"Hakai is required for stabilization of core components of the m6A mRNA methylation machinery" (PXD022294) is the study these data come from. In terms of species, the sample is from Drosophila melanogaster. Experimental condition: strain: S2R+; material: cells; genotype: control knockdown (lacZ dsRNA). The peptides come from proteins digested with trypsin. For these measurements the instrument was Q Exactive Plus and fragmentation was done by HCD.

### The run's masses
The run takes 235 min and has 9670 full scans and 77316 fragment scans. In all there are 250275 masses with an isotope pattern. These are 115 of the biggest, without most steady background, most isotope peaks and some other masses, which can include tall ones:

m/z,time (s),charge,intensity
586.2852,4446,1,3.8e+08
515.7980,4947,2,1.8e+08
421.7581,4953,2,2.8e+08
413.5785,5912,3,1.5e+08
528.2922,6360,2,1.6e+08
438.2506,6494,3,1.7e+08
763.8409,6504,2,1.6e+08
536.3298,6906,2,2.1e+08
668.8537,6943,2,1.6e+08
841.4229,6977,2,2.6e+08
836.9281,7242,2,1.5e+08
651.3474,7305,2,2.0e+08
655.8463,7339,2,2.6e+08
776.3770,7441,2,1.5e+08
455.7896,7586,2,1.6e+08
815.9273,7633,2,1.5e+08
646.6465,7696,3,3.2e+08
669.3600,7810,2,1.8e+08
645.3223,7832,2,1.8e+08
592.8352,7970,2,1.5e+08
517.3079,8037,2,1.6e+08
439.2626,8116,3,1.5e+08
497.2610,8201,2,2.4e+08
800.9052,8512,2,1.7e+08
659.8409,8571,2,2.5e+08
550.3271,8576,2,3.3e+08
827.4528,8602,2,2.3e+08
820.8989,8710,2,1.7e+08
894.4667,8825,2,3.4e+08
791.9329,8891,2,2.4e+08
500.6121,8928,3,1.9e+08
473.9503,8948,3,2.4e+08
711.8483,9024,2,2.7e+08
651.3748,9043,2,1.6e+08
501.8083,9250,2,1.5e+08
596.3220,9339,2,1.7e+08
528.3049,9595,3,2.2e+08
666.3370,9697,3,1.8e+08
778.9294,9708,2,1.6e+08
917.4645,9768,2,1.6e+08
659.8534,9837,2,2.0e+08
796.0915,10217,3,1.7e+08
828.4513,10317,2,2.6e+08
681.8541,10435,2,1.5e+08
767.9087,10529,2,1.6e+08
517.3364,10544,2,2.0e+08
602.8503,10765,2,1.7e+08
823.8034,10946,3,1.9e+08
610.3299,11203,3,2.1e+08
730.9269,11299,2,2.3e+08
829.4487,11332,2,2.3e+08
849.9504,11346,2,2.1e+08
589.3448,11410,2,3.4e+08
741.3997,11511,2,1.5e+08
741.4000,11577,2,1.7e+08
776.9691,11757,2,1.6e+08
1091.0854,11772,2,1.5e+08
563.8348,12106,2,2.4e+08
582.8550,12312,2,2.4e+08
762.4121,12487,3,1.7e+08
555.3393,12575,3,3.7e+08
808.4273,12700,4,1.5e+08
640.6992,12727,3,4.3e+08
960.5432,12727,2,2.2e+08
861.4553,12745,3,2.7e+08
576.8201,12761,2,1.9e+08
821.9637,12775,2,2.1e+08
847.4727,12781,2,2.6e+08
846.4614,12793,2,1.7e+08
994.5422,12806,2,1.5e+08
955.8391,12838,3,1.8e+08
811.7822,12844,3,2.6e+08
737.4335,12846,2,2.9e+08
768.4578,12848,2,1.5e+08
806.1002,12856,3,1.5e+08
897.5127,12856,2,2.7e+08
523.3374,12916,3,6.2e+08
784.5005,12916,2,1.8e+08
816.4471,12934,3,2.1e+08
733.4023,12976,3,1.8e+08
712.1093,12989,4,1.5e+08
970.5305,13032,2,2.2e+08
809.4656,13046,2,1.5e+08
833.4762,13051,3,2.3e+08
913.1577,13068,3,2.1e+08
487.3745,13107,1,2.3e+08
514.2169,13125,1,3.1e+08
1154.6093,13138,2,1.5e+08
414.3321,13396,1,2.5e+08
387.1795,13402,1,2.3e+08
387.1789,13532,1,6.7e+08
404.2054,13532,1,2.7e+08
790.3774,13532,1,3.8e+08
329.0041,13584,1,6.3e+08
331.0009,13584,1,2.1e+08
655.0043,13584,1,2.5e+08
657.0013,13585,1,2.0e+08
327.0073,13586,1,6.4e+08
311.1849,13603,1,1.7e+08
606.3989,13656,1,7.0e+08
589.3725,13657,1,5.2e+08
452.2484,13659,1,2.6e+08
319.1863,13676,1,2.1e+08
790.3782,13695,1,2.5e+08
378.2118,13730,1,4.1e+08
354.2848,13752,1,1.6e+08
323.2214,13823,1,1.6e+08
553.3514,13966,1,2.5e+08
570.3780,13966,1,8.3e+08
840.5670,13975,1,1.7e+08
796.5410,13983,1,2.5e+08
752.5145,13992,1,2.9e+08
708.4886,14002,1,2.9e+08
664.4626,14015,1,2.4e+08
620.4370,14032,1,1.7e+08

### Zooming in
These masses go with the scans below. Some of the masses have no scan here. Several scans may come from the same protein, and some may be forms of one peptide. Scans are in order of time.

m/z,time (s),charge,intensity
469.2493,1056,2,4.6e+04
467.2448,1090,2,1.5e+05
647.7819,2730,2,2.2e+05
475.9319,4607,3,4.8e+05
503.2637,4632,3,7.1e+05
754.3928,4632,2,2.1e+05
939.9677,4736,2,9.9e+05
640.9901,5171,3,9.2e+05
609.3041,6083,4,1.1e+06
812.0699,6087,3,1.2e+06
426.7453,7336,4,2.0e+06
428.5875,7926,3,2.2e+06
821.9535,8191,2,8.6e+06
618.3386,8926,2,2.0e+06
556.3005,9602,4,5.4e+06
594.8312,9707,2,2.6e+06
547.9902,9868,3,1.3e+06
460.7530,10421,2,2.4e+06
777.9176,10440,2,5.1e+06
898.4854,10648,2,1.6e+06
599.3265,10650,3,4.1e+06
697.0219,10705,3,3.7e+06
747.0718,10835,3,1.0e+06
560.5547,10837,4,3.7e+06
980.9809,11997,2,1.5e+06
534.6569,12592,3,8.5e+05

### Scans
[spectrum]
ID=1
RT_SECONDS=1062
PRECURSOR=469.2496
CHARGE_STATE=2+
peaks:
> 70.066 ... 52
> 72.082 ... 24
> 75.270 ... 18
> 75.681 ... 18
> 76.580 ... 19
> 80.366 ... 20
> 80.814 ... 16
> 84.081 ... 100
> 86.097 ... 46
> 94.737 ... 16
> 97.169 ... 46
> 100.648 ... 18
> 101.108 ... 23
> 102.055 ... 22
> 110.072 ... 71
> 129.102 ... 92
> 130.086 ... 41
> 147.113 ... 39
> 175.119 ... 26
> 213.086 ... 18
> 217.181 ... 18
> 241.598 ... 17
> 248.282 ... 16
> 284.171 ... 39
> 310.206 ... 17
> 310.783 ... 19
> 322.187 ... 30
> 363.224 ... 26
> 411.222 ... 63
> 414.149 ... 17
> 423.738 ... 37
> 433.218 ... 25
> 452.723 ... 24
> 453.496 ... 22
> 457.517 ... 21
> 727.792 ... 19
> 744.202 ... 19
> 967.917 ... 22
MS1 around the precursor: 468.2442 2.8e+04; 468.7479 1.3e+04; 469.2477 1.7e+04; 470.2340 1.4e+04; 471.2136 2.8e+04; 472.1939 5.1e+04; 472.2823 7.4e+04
Peptide: not identified

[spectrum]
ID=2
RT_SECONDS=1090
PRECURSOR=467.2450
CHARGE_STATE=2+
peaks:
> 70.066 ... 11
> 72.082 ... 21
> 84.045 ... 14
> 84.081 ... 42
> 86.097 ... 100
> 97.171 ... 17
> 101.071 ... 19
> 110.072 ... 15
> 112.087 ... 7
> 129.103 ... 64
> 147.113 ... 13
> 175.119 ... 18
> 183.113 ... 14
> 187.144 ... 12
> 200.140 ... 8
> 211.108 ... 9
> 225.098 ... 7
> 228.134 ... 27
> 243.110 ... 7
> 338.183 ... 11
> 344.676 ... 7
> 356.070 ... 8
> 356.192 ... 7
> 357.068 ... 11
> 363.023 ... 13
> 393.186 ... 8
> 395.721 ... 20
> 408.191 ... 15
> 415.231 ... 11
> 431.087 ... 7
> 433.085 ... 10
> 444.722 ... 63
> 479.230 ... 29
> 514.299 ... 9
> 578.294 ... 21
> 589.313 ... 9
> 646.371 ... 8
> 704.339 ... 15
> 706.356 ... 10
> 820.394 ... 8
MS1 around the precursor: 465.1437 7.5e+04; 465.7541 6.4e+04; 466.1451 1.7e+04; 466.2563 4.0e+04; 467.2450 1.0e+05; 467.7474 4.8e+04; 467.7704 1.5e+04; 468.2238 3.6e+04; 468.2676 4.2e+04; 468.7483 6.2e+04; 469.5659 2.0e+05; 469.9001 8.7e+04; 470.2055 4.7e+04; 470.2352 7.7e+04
Peptide: LNQVANM(ox)K [0.99]
Source protein: Protein MBD-R2 (MBD-R2, Q9VGA4)
Explained peaks: immonium V (72.082); immonium Q-NH3 (84.045); immonium K-NH3 (84.081); immonium L/I (86.097); immonium Q (101.071); y1-H2O (129.103); y1 (147.113); a2 (200.140); b2-NH3 (211.108); b2 (228.134); b3-H2O (338.183); b3 (356.192); y3 (408.191); y4-CH4SO (415.231); y4 (479.230); y5-CH4SO (514.299); y5 (578.294); y6 (706.356); y7 (820.394)

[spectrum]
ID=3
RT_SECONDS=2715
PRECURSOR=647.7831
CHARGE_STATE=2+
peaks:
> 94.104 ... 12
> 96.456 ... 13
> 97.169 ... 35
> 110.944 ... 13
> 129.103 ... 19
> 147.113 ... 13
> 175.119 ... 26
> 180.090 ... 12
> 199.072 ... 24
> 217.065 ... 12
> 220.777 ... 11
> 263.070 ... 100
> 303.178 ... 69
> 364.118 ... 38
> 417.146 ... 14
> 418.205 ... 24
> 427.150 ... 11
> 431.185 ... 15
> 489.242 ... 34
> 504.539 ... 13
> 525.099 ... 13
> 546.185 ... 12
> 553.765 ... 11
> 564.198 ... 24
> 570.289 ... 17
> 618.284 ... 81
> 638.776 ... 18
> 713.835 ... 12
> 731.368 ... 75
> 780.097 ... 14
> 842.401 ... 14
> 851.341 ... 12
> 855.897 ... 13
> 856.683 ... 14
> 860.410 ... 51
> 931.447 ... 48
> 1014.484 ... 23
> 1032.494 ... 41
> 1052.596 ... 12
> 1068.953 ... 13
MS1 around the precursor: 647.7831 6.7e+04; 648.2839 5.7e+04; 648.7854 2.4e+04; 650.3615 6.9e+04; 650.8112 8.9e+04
Peptide: M(ox)DTAEIEADQR [0.99]
Source protein: Protein MBD-R2 (MBD-R2, Q9VGA4)
Explained peaks: y1 (175.119); b2-CH4SO (199.072); b2 (263.070); y2 (303.178); b3 (364.118); b4-H2O (417.146); y3 (418.205); y4 (489.242); b5-H2O (546.185); b5 (564.198); y5 (618.284); precursor-H2O²⁺ (638.776); y6 (731.368); y7-H2O (842.401); y7 (860.410); y8 (931.447); y9-H2O (1014.484); y9 (1032.494)

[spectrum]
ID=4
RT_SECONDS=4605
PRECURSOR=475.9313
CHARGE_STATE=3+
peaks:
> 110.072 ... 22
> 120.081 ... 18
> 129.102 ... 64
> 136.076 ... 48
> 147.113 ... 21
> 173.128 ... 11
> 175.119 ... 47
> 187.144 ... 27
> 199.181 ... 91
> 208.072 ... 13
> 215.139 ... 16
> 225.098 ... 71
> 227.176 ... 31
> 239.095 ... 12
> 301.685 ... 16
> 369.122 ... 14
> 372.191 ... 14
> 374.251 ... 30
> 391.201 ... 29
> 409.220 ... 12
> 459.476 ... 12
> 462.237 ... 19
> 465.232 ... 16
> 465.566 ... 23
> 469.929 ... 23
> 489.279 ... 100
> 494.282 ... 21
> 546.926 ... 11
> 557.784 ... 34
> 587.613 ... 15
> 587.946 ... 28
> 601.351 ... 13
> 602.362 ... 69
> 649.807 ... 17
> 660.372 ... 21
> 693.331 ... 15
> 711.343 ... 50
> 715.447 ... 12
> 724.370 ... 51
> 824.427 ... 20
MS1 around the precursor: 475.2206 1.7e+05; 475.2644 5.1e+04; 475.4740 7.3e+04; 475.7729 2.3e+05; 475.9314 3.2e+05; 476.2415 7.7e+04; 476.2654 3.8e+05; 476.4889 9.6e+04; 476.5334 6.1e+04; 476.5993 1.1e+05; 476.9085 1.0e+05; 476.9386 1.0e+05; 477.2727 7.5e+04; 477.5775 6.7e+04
Peptide: SHTLTGNLLDAKR [0.99]
Source protein: Protein MBD-R2 (MBD-R2, Q9VGA4)
Explained peaks: immonium H (110.072); y1 (175.119); int. TL-CO (187.144); int. LL-CO (199.181); int. TL (215.139); b2 (225.098); int. LL (227.176); y5²⁺ (301.685); y3 (374.251); precursor-H2O³⁺ (469.929); y4 (489.279); y9²⁺ (494.282); y11²⁺ (601.351); y5 (602.362); b7-H2O (693.331); b7 (711.343); y6 (715.447); b8 (824.427)

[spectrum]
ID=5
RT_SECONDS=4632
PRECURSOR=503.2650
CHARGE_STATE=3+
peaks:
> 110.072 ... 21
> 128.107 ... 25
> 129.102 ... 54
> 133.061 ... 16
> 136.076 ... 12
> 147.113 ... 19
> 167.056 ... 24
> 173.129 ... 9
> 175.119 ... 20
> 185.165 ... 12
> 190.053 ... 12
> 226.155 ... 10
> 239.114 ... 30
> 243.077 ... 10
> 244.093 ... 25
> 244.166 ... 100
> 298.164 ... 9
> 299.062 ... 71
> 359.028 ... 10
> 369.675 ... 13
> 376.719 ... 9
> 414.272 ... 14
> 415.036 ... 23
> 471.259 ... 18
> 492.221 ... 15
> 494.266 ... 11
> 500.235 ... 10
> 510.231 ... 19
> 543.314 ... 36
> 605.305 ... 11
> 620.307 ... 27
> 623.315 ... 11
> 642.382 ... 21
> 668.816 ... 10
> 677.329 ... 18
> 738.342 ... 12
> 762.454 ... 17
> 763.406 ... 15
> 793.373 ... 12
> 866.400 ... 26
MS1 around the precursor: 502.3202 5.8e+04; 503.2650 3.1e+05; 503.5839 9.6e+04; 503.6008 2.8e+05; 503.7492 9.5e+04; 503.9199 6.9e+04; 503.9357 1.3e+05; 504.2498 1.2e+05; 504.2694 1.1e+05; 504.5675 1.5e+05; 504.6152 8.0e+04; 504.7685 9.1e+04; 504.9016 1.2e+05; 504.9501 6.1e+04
Peptide: THPSSIDQVEAVPK [0.99]
Source protein: Protein MBD-R2 (MBD-R2, Q9VGA4)
Explained peaks: immonium H (110.072); y1-H2O (129.102); y1 (147.113); y2-H2O (226.155); b2 (239.114); int. DQ (244.093); y2 (244.166); b7²⁺ (369.675); y7-H2O²⁺ (376.719); y4 (414.272); b5-H2O (492.221); int. PSSID (500.235); b5 (510.231); y5 (543.314); b6-H2O (605.305); b6 (623.315); y6 (642.382); b7 (738.342); b8 (866.400)

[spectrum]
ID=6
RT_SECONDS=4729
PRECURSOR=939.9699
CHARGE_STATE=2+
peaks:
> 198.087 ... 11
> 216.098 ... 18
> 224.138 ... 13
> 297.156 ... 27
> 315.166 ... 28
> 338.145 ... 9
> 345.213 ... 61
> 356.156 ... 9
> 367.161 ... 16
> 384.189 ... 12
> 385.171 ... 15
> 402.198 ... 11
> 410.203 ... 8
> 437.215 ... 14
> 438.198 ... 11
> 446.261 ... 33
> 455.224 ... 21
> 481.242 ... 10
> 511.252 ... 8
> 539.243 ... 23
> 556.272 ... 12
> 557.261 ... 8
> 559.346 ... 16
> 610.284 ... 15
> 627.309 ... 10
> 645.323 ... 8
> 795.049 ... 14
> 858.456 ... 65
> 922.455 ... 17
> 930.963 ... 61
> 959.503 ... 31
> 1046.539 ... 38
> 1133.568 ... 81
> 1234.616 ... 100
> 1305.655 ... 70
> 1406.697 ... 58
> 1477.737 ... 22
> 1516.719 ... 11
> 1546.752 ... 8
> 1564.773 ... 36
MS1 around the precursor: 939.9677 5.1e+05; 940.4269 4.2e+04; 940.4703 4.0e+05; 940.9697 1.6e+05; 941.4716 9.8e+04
Peptide: QSVSATATSSTPSDITPTK [0.99]
Source protein: Protein MBD-R2 (MBD-R2, Q9VGA4)
Explained peaks: b2-H2O (198.087); b2 (216.098); b3-H2O (297.156); b3 (315.166); y3 (345.213); b4-H2O (384.189); b4-NH3 (385.171); b4 (402.198); y4 (446.261); b5-H2O (455.224); b6-H2O (556.272); b6-NH3 (557.261); y5 (559.346); b7-H2O (627.309); b7 (645.323); y8 (858.456); precursor-H2O²⁺ (930.963); y9 (959.503); y10 (1046.539); y11 (1133.568); y12 (1234.616); y13 (1305.655); y14 (1406.697); y15 (1477.737); b16-H2O (1516.719); y16-H2O (1546.752); y16 (1564.773)

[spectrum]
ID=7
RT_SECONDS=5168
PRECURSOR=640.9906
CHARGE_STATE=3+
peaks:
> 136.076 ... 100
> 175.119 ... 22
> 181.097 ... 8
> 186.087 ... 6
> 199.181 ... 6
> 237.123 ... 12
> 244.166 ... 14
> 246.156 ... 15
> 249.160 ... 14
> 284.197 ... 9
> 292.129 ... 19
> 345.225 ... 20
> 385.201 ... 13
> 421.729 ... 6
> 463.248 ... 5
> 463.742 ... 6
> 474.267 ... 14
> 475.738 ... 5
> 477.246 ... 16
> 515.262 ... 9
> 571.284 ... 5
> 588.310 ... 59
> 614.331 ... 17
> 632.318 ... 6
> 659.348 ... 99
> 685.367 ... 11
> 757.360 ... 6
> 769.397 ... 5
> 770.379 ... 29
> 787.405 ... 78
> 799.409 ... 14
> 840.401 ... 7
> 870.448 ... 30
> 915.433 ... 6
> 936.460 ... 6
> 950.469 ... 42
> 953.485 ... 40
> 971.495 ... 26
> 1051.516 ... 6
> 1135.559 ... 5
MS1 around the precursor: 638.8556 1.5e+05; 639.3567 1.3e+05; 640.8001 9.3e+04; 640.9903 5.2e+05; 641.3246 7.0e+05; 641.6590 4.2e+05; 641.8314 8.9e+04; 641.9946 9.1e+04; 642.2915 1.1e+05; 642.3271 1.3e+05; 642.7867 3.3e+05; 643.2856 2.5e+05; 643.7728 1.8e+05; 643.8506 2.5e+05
Peptide: LYTHVANATYQANEVAR [0.99]
Source protein: Uncharacterized protein, isoform A (Dmel\CG5877, Q9VXW9)
Explained peaks: immonium Y (136.076); y1 (175.119); int. AN (186.087); y2 (246.156); a2 (249.160); int. YQ (292.129); y3 (345.225); y7-H2O²⁺ (385.201); y4 (474.267); y8²⁺ (475.738); b9-H2O²⁺ (477.246); b4 (515.262); y5-NH3 (571.284); y5 (588.310); b5 (614.331); y6 (659.348); b6 (685.367); y7-H2O (769.397); y7-NH3 (770.379); y7 (787.405); b7 (799.409); b8 (870.448); y8 (950.469); b9-H2O (953.485); b9 (971.495); y9 (1051.516)

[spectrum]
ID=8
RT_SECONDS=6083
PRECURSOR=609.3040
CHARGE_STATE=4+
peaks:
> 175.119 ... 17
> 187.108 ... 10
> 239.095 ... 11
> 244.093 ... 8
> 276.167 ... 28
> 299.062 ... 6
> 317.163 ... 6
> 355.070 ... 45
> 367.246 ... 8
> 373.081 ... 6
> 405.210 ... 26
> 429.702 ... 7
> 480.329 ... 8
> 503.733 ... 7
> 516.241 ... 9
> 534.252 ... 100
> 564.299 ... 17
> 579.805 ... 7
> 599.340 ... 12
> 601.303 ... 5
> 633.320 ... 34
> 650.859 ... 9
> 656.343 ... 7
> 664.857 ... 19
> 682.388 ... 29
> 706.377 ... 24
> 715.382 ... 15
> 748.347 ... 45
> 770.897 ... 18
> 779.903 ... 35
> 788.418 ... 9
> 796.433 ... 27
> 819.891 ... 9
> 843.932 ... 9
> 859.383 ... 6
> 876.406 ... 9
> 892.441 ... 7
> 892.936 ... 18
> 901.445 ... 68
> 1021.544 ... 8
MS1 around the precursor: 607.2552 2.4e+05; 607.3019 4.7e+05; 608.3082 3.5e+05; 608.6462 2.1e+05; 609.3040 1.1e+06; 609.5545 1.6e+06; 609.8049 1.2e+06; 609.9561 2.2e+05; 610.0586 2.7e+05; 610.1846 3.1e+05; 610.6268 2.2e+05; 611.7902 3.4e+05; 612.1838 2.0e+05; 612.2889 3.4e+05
Peptide: RPILSDNPAGHGLTEQDVEETR [0.99]
Source protein: Protein MBD-R2 (MBD-R2, Q9VGA4)
Explained peaks: y1 (175.119); int. QD (244.093); y2 (276.167); y5²⁺ (317.163); b3 (367.246); y3 (405.210); y7-H2O²⁺ (429.702); b4 (480.329); y4-H2O (516.241); y4 (534.252); b11²⁺ (579.805); b17³⁺ (601.303); y5 (633.320); b13-NH3²⁺ (656.343); b13²⁺ (664.857); b6 (682.388); b14-H2O²⁺ (706.377); b14²⁺ (715.382); y6 (748.347); b15-H2O²⁺ (770.897); b15²⁺ (779.903); b7 (796.433); y15²⁺ (819.891); b16²⁺ (843.932); y7-NH3 (859.383); y7 (876.406); b17-H2O²⁺ (892.441); b17-NH3²⁺ (892.936); b17²⁺ (901.445); b10 (1021.544)

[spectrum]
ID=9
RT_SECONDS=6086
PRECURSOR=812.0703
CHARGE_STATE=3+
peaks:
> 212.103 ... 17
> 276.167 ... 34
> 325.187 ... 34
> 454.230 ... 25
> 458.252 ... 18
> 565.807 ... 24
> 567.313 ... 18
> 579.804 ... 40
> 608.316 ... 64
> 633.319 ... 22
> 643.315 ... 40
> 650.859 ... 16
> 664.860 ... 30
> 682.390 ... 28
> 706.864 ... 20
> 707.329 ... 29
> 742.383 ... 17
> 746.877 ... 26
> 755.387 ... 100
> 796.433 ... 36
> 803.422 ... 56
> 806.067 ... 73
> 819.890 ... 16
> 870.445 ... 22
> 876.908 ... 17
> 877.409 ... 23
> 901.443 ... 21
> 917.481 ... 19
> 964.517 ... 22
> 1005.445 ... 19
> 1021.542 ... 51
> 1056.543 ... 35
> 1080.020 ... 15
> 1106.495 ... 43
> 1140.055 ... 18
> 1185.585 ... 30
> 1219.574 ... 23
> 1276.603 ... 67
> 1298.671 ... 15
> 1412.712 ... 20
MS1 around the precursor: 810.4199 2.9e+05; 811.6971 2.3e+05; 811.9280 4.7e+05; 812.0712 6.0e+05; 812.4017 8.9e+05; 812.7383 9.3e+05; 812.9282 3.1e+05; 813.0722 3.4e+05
Same neutral mass as scan 8, at another charge and at about the same time. Shared peaks include scan 8's b7, b10, b11²⁺, b13²⁺, b17²⁺, y2, y5 and y15²⁺.
Peptide: RPILSDNPAGHGLTEQDVEETR [0.90]
Source protein: Protein MBD-R2 (MBD-R2, Q9VGA4)
Explained peaks: int. NP (212.103); y2 (276.167); b11²⁺ (579.804); b12²⁺ (608.316); y5 (633.319); b13²⁺ (664.860); b6 (682.390); b14-NH3²⁺ (706.864); y12²⁺ (707.329); b7 (796.433); precursor-H2O³⁺ (806.067); y15²⁺ (819.890); y16²⁺ (876.908); y16²⁺ isotope (877.409); b17²⁺ (901.443); b9 (964.517); y8 (1005.445); b10 (1021.542); b20²⁺ (1080.020); y9 (1106.495); y10 (1219.574); y11 (1276.603); b14-NH3 (1412.712)

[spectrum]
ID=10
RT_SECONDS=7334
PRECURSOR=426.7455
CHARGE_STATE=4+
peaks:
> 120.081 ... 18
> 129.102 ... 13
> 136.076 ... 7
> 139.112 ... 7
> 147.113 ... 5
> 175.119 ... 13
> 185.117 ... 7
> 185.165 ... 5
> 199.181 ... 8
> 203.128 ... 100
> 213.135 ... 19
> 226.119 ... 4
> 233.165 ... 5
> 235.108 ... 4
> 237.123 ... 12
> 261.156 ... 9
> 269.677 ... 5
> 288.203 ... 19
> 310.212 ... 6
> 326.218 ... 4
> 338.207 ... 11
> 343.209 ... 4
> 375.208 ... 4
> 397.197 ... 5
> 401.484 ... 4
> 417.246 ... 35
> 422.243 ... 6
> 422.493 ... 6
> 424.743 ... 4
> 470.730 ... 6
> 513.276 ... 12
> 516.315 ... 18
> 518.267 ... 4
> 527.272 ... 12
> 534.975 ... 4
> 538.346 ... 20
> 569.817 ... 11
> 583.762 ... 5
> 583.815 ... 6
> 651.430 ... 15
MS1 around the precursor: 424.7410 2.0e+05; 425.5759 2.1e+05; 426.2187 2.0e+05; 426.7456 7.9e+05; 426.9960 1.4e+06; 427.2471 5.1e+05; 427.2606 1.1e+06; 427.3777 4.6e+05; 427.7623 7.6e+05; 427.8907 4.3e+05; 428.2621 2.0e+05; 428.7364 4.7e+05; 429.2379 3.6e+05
Peptide: TYRKEDFLLIHIR [0.99]
Source protein: Protein MBD-R2 (MBD-R2, Q9VGA4)
Explained peaks: immonium F (120.081); immonium Y (136.076); y1 (175.119); y3²⁺ (213.135); a2 (237.123); y4²⁺ (269.677); y2 (288.203); y5²⁺ (326.218); b6²⁺ (397.197); y12⁴⁺ (401.484); precursor-H2O⁴⁺ (422.243); precursor-NH3⁴⁺ (422.493); b7²⁺ (470.730); b8-H2O²⁺ (518.267); b8²⁺ (527.272); y12³⁺ (534.975); y4 (538.346); y9-NH3²⁺ (569.817); b9²⁺ (583.815); y5 (651.430)

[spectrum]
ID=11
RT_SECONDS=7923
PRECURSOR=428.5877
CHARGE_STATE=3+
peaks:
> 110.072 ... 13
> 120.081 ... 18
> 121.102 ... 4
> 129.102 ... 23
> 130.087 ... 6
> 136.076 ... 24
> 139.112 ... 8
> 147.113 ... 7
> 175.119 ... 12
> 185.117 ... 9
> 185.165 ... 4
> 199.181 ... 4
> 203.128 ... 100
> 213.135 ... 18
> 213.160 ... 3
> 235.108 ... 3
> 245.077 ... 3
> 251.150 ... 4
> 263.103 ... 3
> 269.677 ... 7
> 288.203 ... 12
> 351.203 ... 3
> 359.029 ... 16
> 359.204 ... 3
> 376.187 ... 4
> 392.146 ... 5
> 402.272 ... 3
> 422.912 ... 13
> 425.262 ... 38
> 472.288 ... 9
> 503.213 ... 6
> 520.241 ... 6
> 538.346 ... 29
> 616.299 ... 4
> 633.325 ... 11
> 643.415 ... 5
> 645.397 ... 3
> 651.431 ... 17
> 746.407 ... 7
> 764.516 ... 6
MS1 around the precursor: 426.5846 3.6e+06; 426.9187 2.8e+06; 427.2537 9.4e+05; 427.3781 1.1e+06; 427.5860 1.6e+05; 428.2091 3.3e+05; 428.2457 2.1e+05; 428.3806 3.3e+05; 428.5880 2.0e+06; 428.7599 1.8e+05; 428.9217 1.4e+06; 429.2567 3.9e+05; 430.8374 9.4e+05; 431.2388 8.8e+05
Relative to scan 10, this peptide measures about 420.21 Da lighter. Recurring here: scan 10's y1, y2, y3²⁺, y4, y4²⁺ and y5.
Peptide: KEDFLLIHIR [0.99]
Source protein: Protein MBD-R2 (MBD-R2, Q9VGA4)
Explained peaks: immonium H (110.072); immonium F (120.081); y1 (175.119); y3²⁺ (213.135); int. DF-CO (235.108); int. ED (245.077); int. IH (251.150); int. DF (263.103); y4²⁺ (269.677); y2 (288.203); int. DFL (376.187); int. EDF (392.146); precursor-NH3³⁺ (422.912); y3 (425.262); b4-NH3 (503.213); b4 (520.241); y4 (538.346); b5-NH3 (616.299); b5 (633.325); y5 (651.431); b6 (746.407); y6 (764.516)

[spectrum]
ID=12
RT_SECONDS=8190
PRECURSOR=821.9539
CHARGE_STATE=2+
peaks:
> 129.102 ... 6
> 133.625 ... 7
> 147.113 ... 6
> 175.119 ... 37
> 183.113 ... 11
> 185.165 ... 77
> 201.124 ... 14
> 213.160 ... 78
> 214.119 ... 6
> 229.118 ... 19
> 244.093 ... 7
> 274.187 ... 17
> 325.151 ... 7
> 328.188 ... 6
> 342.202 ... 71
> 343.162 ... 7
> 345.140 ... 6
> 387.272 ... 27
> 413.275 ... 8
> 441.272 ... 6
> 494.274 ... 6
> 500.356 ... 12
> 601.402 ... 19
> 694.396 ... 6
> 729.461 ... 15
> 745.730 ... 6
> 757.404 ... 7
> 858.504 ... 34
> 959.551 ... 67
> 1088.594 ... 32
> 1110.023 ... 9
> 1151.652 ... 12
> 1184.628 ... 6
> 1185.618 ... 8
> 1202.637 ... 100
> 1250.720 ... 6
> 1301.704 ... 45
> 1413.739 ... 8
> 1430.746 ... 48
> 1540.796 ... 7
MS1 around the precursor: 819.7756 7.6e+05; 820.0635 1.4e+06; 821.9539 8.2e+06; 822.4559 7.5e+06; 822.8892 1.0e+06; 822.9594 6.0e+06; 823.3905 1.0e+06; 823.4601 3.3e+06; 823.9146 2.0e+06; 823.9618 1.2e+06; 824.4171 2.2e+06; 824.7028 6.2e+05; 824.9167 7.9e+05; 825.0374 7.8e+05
Peptide: IVEVNETEQTLLVR [0.99]
Source protein: Protein MBD-R2 (MBD-R2, Q9VGA4)
Explained peaks: y1 (175.119); a2 (185.165); int. VE-CO (201.124); b2 (213.160); int. VN (214.119); int. VE (229.118); int. NE (244.093); y2 (274.187); int. EVN-H2O (325.151); int. VEV (328.188); b3 (342.202); int. EVN (343.162); int. NET (345.140); y3 (387.272); a4 (413.275); b4 (441.272); y4 (500.356); y5 (601.402); y6 (729.461); y7 (858.504); y8 (959.551); y9 (1088.594); y10-H2O (1184.628); y10-NH3 (1185.618); y10 (1202.637); y11 (1301.704); y12 (1430.746)

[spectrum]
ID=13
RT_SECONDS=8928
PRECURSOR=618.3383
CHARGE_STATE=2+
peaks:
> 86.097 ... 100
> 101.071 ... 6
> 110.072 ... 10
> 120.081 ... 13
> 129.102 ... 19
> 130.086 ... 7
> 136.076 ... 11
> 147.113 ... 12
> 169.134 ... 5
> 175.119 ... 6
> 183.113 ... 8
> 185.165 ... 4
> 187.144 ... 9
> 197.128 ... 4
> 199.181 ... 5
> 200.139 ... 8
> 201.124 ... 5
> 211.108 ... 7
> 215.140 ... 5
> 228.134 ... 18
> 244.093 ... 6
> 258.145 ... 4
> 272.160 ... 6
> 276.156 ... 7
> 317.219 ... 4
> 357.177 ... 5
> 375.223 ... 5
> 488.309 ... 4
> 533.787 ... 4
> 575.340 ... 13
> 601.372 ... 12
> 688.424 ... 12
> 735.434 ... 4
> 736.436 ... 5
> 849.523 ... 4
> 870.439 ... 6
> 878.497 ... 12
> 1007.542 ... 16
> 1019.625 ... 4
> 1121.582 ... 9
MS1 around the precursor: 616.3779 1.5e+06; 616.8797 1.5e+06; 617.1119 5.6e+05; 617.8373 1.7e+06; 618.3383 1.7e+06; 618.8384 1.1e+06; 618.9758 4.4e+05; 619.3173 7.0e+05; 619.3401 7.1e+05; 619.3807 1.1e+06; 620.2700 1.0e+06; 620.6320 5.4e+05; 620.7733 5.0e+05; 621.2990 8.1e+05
Peptide: unidentified

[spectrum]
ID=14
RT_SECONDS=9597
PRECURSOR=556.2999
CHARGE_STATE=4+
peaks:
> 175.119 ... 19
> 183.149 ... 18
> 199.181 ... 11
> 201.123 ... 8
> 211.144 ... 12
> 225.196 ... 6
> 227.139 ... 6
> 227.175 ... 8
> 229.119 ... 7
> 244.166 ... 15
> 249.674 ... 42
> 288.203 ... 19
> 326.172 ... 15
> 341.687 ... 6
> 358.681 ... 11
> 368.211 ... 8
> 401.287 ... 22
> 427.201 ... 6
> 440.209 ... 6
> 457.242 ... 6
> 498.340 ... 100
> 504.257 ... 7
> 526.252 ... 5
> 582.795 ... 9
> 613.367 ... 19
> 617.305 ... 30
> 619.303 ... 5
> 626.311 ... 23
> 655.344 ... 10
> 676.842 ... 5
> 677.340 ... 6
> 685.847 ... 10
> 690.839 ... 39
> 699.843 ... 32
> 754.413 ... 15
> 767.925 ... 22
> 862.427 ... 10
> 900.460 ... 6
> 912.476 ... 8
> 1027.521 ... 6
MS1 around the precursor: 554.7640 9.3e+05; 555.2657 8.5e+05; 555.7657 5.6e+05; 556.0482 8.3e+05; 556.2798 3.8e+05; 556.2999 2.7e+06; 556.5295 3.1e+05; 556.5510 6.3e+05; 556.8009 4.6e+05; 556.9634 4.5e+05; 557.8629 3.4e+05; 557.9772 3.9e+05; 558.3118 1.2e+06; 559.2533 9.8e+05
Peptide: LLEHNGVTYHSFPLDPIIR at M+1 [0.99]
Source protein: Protein MBD-R2 (MBD-R2, Q9VGA4)
Explained peaks: y1 (175.119); int. PL-CO (183.149); a2 (199.181); int. VT (201.123); int. PL (211.144); b2 (227.175); int. LD (229.119); y4²⁺ (249.674); y2 (288.203); int. PLD (326.172); y3 (401.287); y4 (498.340); b10²⁺ (582.795); y5 (613.367); b11-H2O²⁺ (617.305); b11²⁺ (626.311); b12-H2O²⁺ (690.839); b12²⁺ (699.843); b15²⁺ (862.427); b9 (1027.521)

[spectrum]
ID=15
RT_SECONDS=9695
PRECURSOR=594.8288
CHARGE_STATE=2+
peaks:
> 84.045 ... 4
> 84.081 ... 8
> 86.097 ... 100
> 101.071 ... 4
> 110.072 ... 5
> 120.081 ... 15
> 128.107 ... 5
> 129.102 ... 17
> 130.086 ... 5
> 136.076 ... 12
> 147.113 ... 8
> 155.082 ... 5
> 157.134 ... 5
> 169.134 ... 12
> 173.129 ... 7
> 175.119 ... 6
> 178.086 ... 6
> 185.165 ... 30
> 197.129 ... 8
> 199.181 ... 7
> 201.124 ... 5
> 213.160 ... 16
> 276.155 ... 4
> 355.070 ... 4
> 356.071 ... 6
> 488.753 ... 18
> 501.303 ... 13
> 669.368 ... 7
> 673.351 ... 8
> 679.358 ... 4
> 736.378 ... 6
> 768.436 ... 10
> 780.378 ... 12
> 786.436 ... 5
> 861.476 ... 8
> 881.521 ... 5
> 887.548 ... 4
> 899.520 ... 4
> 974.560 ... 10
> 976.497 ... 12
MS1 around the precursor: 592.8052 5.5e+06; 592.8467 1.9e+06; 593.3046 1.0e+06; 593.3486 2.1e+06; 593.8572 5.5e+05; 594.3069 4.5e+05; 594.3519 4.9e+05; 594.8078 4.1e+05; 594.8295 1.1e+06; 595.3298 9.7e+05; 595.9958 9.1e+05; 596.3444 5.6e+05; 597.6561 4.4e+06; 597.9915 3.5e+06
Peptide: VLPVFELDEK [0.90]
Source protein: Protein MBD-R2 (MBD-R2, Q9VGA4)
Explained peaks: immonium E-H2O (84.045); immonium K-NH3 (84.081); immonium L/I (86.097); immonium F (120.081); y1-H2O (129.102); y1-NH3 (130.086); y1 (147.113); int. PV-CO (169.134); a2 (185.165); int. PV (197.129); b2 (213.160); y2 (276.155); y8²⁺ (488.753); y6 (780.378); y8 (976.497)

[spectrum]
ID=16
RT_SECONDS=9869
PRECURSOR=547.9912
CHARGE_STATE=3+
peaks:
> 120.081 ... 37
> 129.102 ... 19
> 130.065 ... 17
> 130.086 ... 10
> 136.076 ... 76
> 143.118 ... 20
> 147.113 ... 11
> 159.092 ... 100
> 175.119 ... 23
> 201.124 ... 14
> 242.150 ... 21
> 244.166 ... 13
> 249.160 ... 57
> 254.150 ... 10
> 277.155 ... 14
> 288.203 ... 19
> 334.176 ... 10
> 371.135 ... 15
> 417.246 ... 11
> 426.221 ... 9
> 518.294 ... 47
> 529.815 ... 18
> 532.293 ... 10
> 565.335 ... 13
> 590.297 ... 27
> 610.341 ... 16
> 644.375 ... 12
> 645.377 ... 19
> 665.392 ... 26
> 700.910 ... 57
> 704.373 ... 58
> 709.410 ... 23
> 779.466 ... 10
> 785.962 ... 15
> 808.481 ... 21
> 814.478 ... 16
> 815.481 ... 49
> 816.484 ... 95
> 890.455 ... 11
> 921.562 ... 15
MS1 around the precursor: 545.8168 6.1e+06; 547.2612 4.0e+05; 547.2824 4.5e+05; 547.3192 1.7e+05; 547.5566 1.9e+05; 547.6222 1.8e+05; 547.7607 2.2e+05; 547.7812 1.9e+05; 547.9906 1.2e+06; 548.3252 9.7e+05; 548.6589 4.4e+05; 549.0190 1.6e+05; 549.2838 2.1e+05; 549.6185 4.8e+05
Peptide: AGIASLAHLVVAIHNR [0.99]
Source protein: Uncharacterized protein, isoform A (Dmel\CG5877, Q9VXW9)
Explained peaks: y1 (175.119); b3 (242.150); y3 (426.221); y9²⁺ (529.815); y10²⁺ (565.335); y5 (610.341); y12²⁺ (665.392); y13²⁺ (700.910); y6 (709.410); y15²⁺ (785.962); y7 (808.481); y8 (921.562)

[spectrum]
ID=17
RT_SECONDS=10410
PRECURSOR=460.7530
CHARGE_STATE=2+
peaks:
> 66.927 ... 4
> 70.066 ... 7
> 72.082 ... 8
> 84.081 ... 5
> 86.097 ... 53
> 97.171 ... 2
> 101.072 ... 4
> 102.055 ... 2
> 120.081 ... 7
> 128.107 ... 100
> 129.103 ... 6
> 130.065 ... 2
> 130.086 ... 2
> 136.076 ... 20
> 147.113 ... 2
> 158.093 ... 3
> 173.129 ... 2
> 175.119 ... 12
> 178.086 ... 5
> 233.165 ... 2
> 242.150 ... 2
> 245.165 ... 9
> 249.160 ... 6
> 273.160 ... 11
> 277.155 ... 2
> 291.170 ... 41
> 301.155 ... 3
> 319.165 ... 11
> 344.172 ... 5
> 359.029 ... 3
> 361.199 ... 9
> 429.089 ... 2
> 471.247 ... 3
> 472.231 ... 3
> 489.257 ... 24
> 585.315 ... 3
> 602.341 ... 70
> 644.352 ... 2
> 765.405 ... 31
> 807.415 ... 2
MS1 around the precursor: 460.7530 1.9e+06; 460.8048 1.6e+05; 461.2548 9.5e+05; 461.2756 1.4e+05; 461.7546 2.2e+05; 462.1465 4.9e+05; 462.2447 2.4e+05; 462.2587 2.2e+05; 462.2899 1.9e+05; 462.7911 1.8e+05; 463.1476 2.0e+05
Peptide: unassigned

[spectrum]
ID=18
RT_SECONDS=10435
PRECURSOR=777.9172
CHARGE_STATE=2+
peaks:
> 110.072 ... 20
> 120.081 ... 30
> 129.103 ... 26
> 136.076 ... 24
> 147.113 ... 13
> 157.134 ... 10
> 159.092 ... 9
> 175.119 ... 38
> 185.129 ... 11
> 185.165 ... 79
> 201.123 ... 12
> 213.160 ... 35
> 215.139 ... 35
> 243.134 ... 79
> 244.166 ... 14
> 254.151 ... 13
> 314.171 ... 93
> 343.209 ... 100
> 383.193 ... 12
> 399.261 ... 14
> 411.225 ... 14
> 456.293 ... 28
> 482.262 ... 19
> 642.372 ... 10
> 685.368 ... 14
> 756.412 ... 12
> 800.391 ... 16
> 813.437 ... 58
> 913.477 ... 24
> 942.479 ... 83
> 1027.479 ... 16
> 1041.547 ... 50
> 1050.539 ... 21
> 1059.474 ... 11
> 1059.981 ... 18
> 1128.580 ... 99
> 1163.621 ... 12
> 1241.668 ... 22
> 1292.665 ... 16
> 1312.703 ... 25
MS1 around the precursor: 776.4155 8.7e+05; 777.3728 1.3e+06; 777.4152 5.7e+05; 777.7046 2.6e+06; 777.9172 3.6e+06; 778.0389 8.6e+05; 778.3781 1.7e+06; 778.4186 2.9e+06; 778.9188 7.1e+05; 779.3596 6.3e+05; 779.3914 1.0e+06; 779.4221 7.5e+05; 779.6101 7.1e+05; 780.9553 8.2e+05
Peptide: LEALSVEGNWLPAR [0.99]
Source protein: Protein MBD-R2 (MBD-R2, Q9VGA4)
Explained peaks: int. AL-CO (157.134); immonium W (159.092); y1 (175.119); int. AL (185.129); int. LS (201.123); a2 (215.139); b2 (243.134); b3 (314.171); y3 (343.209); y4 (456.293); y5 (642.372); y6 (756.412); y7 (813.437); y8 (942.479); y9 (1041.547); y10 (1128.580); y11 (1241.668); y12 (1312.703)

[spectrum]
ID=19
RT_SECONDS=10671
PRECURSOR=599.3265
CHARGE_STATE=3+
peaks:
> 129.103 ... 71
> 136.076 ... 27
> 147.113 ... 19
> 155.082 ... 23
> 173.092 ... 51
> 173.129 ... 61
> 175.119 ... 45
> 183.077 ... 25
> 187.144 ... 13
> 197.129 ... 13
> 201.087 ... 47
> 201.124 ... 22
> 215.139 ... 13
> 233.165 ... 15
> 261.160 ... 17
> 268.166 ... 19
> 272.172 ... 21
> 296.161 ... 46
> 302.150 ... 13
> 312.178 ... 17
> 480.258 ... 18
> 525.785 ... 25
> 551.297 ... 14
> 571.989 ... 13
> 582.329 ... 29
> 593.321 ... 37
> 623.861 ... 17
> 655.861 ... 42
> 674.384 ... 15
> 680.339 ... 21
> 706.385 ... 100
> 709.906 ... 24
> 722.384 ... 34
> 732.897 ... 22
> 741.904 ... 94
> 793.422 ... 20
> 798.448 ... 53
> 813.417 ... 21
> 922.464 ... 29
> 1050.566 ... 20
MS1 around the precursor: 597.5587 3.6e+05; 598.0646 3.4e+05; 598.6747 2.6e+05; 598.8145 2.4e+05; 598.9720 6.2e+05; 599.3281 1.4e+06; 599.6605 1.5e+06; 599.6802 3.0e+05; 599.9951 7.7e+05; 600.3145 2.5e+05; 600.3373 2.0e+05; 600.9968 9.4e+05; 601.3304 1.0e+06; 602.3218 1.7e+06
Peptide: EALATFIKELETM(ox)KR [0.99]
Source protein: Protein MBD-R2 (MBD-R2, Q9VGA4)
Explained peaks: a2 (173.092); y1 (175.119); b2-H2O (183.077); b2 (201.087); int. FI-CO (233.165); int. FI (261.160); b3-H2O (296.161); y8²⁺ (525.785); y4 (551.297); y9²⁺ (582.329); precursor-H2O³⁺ (593.321); y10-CH4SO²⁺ (623.861); y10²⁺ (655.861); y11-CH4SO²⁺ (674.384); y5 (680.339); y11²⁺ (706.385); y12-CH4SO²⁺ (709.906); y12-H2O²⁺ (732.897); y12²⁺ (741.904); y6 (793.422); y13²⁺ (798.448); y7 (922.464); y8 (1050.566)

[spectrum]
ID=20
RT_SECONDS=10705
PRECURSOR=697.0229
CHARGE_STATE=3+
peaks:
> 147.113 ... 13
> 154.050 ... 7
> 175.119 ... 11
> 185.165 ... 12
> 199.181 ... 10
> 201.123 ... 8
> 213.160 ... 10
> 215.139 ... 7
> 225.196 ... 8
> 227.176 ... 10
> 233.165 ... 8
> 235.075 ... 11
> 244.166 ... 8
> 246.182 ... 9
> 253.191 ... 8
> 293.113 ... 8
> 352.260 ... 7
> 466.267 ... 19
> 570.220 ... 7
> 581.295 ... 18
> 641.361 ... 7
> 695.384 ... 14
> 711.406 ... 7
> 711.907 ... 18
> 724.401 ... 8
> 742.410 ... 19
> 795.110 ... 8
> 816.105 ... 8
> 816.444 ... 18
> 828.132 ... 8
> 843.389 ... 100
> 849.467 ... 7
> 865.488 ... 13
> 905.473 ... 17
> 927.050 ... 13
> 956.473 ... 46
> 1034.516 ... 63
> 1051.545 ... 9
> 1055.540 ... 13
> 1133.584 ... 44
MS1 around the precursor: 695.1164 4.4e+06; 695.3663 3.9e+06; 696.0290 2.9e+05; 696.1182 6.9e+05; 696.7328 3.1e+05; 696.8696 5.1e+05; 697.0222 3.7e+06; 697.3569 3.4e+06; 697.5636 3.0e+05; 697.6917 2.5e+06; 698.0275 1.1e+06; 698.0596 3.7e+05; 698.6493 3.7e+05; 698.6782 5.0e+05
Peptide: KLLGNDTYEVLFDDGYVK [0.99]
Source protein: Protein MBD-R2 (MBD-R2, Q9VGA4)
Explained peaks: y1 (147.113); int. VL-CO (185.165); int. LL-CO (199.181); int. VL (213.160); int. LL (227.176); y2 (246.182); int. YE (293.113); y4 (466.267); y5 (581.295); b6 (641.361); b7-H2O (724.401); b7 (742.410); y7 (843.389); b8 (905.473); y8 (956.473); b9 (1034.516); y9 (1055.540); b10 (1133.584)

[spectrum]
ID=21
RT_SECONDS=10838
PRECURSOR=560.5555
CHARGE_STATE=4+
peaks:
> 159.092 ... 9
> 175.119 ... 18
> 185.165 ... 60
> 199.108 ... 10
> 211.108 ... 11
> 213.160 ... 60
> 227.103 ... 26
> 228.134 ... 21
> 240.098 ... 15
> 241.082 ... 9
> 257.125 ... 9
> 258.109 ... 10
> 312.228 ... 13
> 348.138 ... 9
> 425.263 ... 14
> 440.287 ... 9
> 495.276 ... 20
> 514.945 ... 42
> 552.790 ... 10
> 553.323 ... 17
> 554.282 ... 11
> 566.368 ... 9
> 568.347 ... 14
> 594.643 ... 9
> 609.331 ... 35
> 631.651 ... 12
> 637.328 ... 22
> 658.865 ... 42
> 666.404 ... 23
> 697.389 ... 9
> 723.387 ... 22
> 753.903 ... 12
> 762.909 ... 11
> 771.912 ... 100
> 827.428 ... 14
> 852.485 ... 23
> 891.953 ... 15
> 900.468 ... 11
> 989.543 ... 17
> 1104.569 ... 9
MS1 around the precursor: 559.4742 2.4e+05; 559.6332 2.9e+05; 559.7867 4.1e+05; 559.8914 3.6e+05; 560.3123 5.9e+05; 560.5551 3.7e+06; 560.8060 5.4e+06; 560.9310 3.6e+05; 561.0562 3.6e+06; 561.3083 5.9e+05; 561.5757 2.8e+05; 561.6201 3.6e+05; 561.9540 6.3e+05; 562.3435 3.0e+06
Peptide: VLVQQEPEVLDHWLQLHR [0.99]
Source protein: Uncharacterized protein, isoform A (Dmel\CG5877, Q9VXW9)
Explained peaks: immonium W (159.092); y1 (175.119); a2 (185.165); int. EP-CO (199.108); b2 (213.160); int. EP (227.103); int. VQ (228.134); int. QE-H2O (240.098); int. QQ (257.125); int. QE (258.109); b3 (312.228); y3 (425.263); b4 (440.287); y7²⁺ (495.276); y12³⁺ (514.945); y8²⁺ (552.790); y4 (553.323); int. PEVLD (554.282); b5 (568.347); y9²⁺ (609.331); y10²⁺ (658.865); y5 (666.404); b6 (697.389); y11²⁺ (723.387); y12-H2O²⁺ (762.909); y12²⁺ (771.912); y13-H2O²⁺ (827.428); y6 (852.485); y14-NH3²⁺ (891.953); y14²⁺ (900.468); y7 (989.543); y8 (1104.569)

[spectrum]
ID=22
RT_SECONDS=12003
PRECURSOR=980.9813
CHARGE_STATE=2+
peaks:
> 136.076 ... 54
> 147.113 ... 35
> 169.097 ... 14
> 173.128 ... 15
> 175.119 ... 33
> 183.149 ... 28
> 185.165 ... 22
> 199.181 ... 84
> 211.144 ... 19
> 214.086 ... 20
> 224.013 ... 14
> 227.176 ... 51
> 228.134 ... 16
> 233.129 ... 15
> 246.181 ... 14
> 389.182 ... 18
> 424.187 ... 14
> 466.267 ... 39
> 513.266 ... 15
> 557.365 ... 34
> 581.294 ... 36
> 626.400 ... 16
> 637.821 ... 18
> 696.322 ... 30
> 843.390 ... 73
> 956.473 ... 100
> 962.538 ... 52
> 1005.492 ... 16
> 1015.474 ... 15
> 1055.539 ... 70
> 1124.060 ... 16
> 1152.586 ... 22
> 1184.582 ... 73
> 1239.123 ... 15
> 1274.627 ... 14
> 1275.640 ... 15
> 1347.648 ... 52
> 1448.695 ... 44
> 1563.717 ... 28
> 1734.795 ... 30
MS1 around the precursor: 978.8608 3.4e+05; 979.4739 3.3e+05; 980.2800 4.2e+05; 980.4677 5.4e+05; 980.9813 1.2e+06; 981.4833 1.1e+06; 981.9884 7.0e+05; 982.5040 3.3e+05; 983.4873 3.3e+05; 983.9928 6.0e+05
Against scan 20, the neutral mass is about 128.10 Da lighter. Shared peaks include that scan's y1, y2, y4, y5, y7, y8 and y9. Shifted by that mass: scan 20's b6 to 513.266 (b5 here), b10 to 1005.492 (b9 here).
Peptide: LLGNDTYEVLFDDGYVK [0.99]
Source protein: Protein MBD-R2 (MBD-R2, Q9VGA4)
Explained peaks: immonium Y (136.076); y1 (147.113); a2 (199.181); b2 (227.176); y2 (246.181); y4 (466.267); b5 (513.266); y5 (581.294); y6 (696.322); y7 (843.390); y8 (956.473); b9 (1005.492); y9 (1055.539); y10 (1184.582); y11 (1347.648); y12 (1448.695); y13 (1563.717); y15 (1734.795)

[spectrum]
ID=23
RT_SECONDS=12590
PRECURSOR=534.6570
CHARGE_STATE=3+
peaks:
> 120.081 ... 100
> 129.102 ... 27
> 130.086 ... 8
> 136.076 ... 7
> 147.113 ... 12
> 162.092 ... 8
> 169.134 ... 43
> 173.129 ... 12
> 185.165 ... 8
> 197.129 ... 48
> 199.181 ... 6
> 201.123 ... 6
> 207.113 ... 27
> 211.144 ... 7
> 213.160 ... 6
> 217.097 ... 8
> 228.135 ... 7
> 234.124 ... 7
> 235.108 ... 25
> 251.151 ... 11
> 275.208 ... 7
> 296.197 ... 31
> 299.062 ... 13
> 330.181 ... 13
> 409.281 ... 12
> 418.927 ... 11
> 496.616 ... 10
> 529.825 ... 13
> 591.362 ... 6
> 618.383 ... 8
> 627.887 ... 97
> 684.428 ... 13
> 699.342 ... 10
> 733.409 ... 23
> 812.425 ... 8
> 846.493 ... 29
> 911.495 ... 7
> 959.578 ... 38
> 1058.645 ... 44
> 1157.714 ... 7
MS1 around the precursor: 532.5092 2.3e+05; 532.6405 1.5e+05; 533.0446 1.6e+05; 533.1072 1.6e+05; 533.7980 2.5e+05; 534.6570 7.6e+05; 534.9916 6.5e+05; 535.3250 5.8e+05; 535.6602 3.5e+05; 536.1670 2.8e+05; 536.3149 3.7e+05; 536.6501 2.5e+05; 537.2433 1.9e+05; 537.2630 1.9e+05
Peptide: unknown

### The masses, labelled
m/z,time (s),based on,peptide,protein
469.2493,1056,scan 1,not assigned,-
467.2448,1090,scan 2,LNQVANM(ox)K,MBD-R2
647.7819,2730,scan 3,M(ox)DTAEIEADQR,MBD-R2
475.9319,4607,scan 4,SHTLTGNLLDAKR,MBD-R2
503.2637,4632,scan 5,THPSSIDQVEAVPK,MBD-R2
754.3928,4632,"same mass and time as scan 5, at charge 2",THPSSIDQVEAVPK,MBD-R2
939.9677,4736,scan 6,QSVSATATSSTPSDITPTK,MBD-R2
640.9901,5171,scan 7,LYTHVANATYQANEVAR,"Uncharacterized protein, isoform A (Q9VXW9)"
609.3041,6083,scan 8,RPILSDNPAGHGLTEQDVEETR,MBD-R2
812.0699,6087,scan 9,RPILSDNPAGHGLTEQDVEETR,MBD-R2
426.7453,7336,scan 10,TYRKEDFLLIHIR,MBD-R2
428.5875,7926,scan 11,KEDFLLIHIR,MBD-R2
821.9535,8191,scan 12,IVEVNETEQTLLVR,MBD-R2
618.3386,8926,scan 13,not assigned,-
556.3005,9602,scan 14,LLEHNGVTYHSFPLDPIIR at M+1,MBD-R2
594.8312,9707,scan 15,VLPVFELDEK,MBD-R2
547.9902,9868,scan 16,AGIASLAHLVVAIHNR,"Uncharacterized protein, isoform A (Q9VXW9)"
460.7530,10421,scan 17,not assigned,-
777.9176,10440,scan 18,LEALSVEGNWLPAR,MBD-R2
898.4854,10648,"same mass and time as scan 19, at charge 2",EALATFIKELETM(ox)KR,MBD-R2
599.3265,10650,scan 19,EALATFIKELETM(ox)KR,MBD-R2
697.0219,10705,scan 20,KLLGNDTYEVLFDDGYVK,MBD-R2
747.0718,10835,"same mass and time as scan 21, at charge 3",VLVQQEPEVLDHWLQLHR,"Uncharacterized protein, isoform A (Q9VXW9)"
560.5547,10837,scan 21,VLVQQEPEVLDHWLQLHR,"Uncharacterized protein, isoform A (Q9VXW9)"
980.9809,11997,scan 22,LLGNDTYEVLFDDGYVK,MBD-R2
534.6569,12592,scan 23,not assigned,-

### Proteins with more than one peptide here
- Scans 2, 3, 4, 5, 6, 8, 9, 10, 11, 12, 14, 15, 18, 19, 20 and 22: 15 peptides of Protein MBD-R2 (MBD-R2, Q9VGA4). These scans cover residues 16-34, 89-99, 221-248, 284-293, 310-327, 650-662, 686-699, 725-743, 811-832, 1009-1021, 1134-1148 and 1152-1159 of its 1169 residues.
- Scans 7, 16 and 21: 3 peptides of Uncharacterized protein, isoform A (Dmel\CG5877, Q9VXW9). These scans cover residues 178-195, 233-249 and 841-856 of its 984 residues.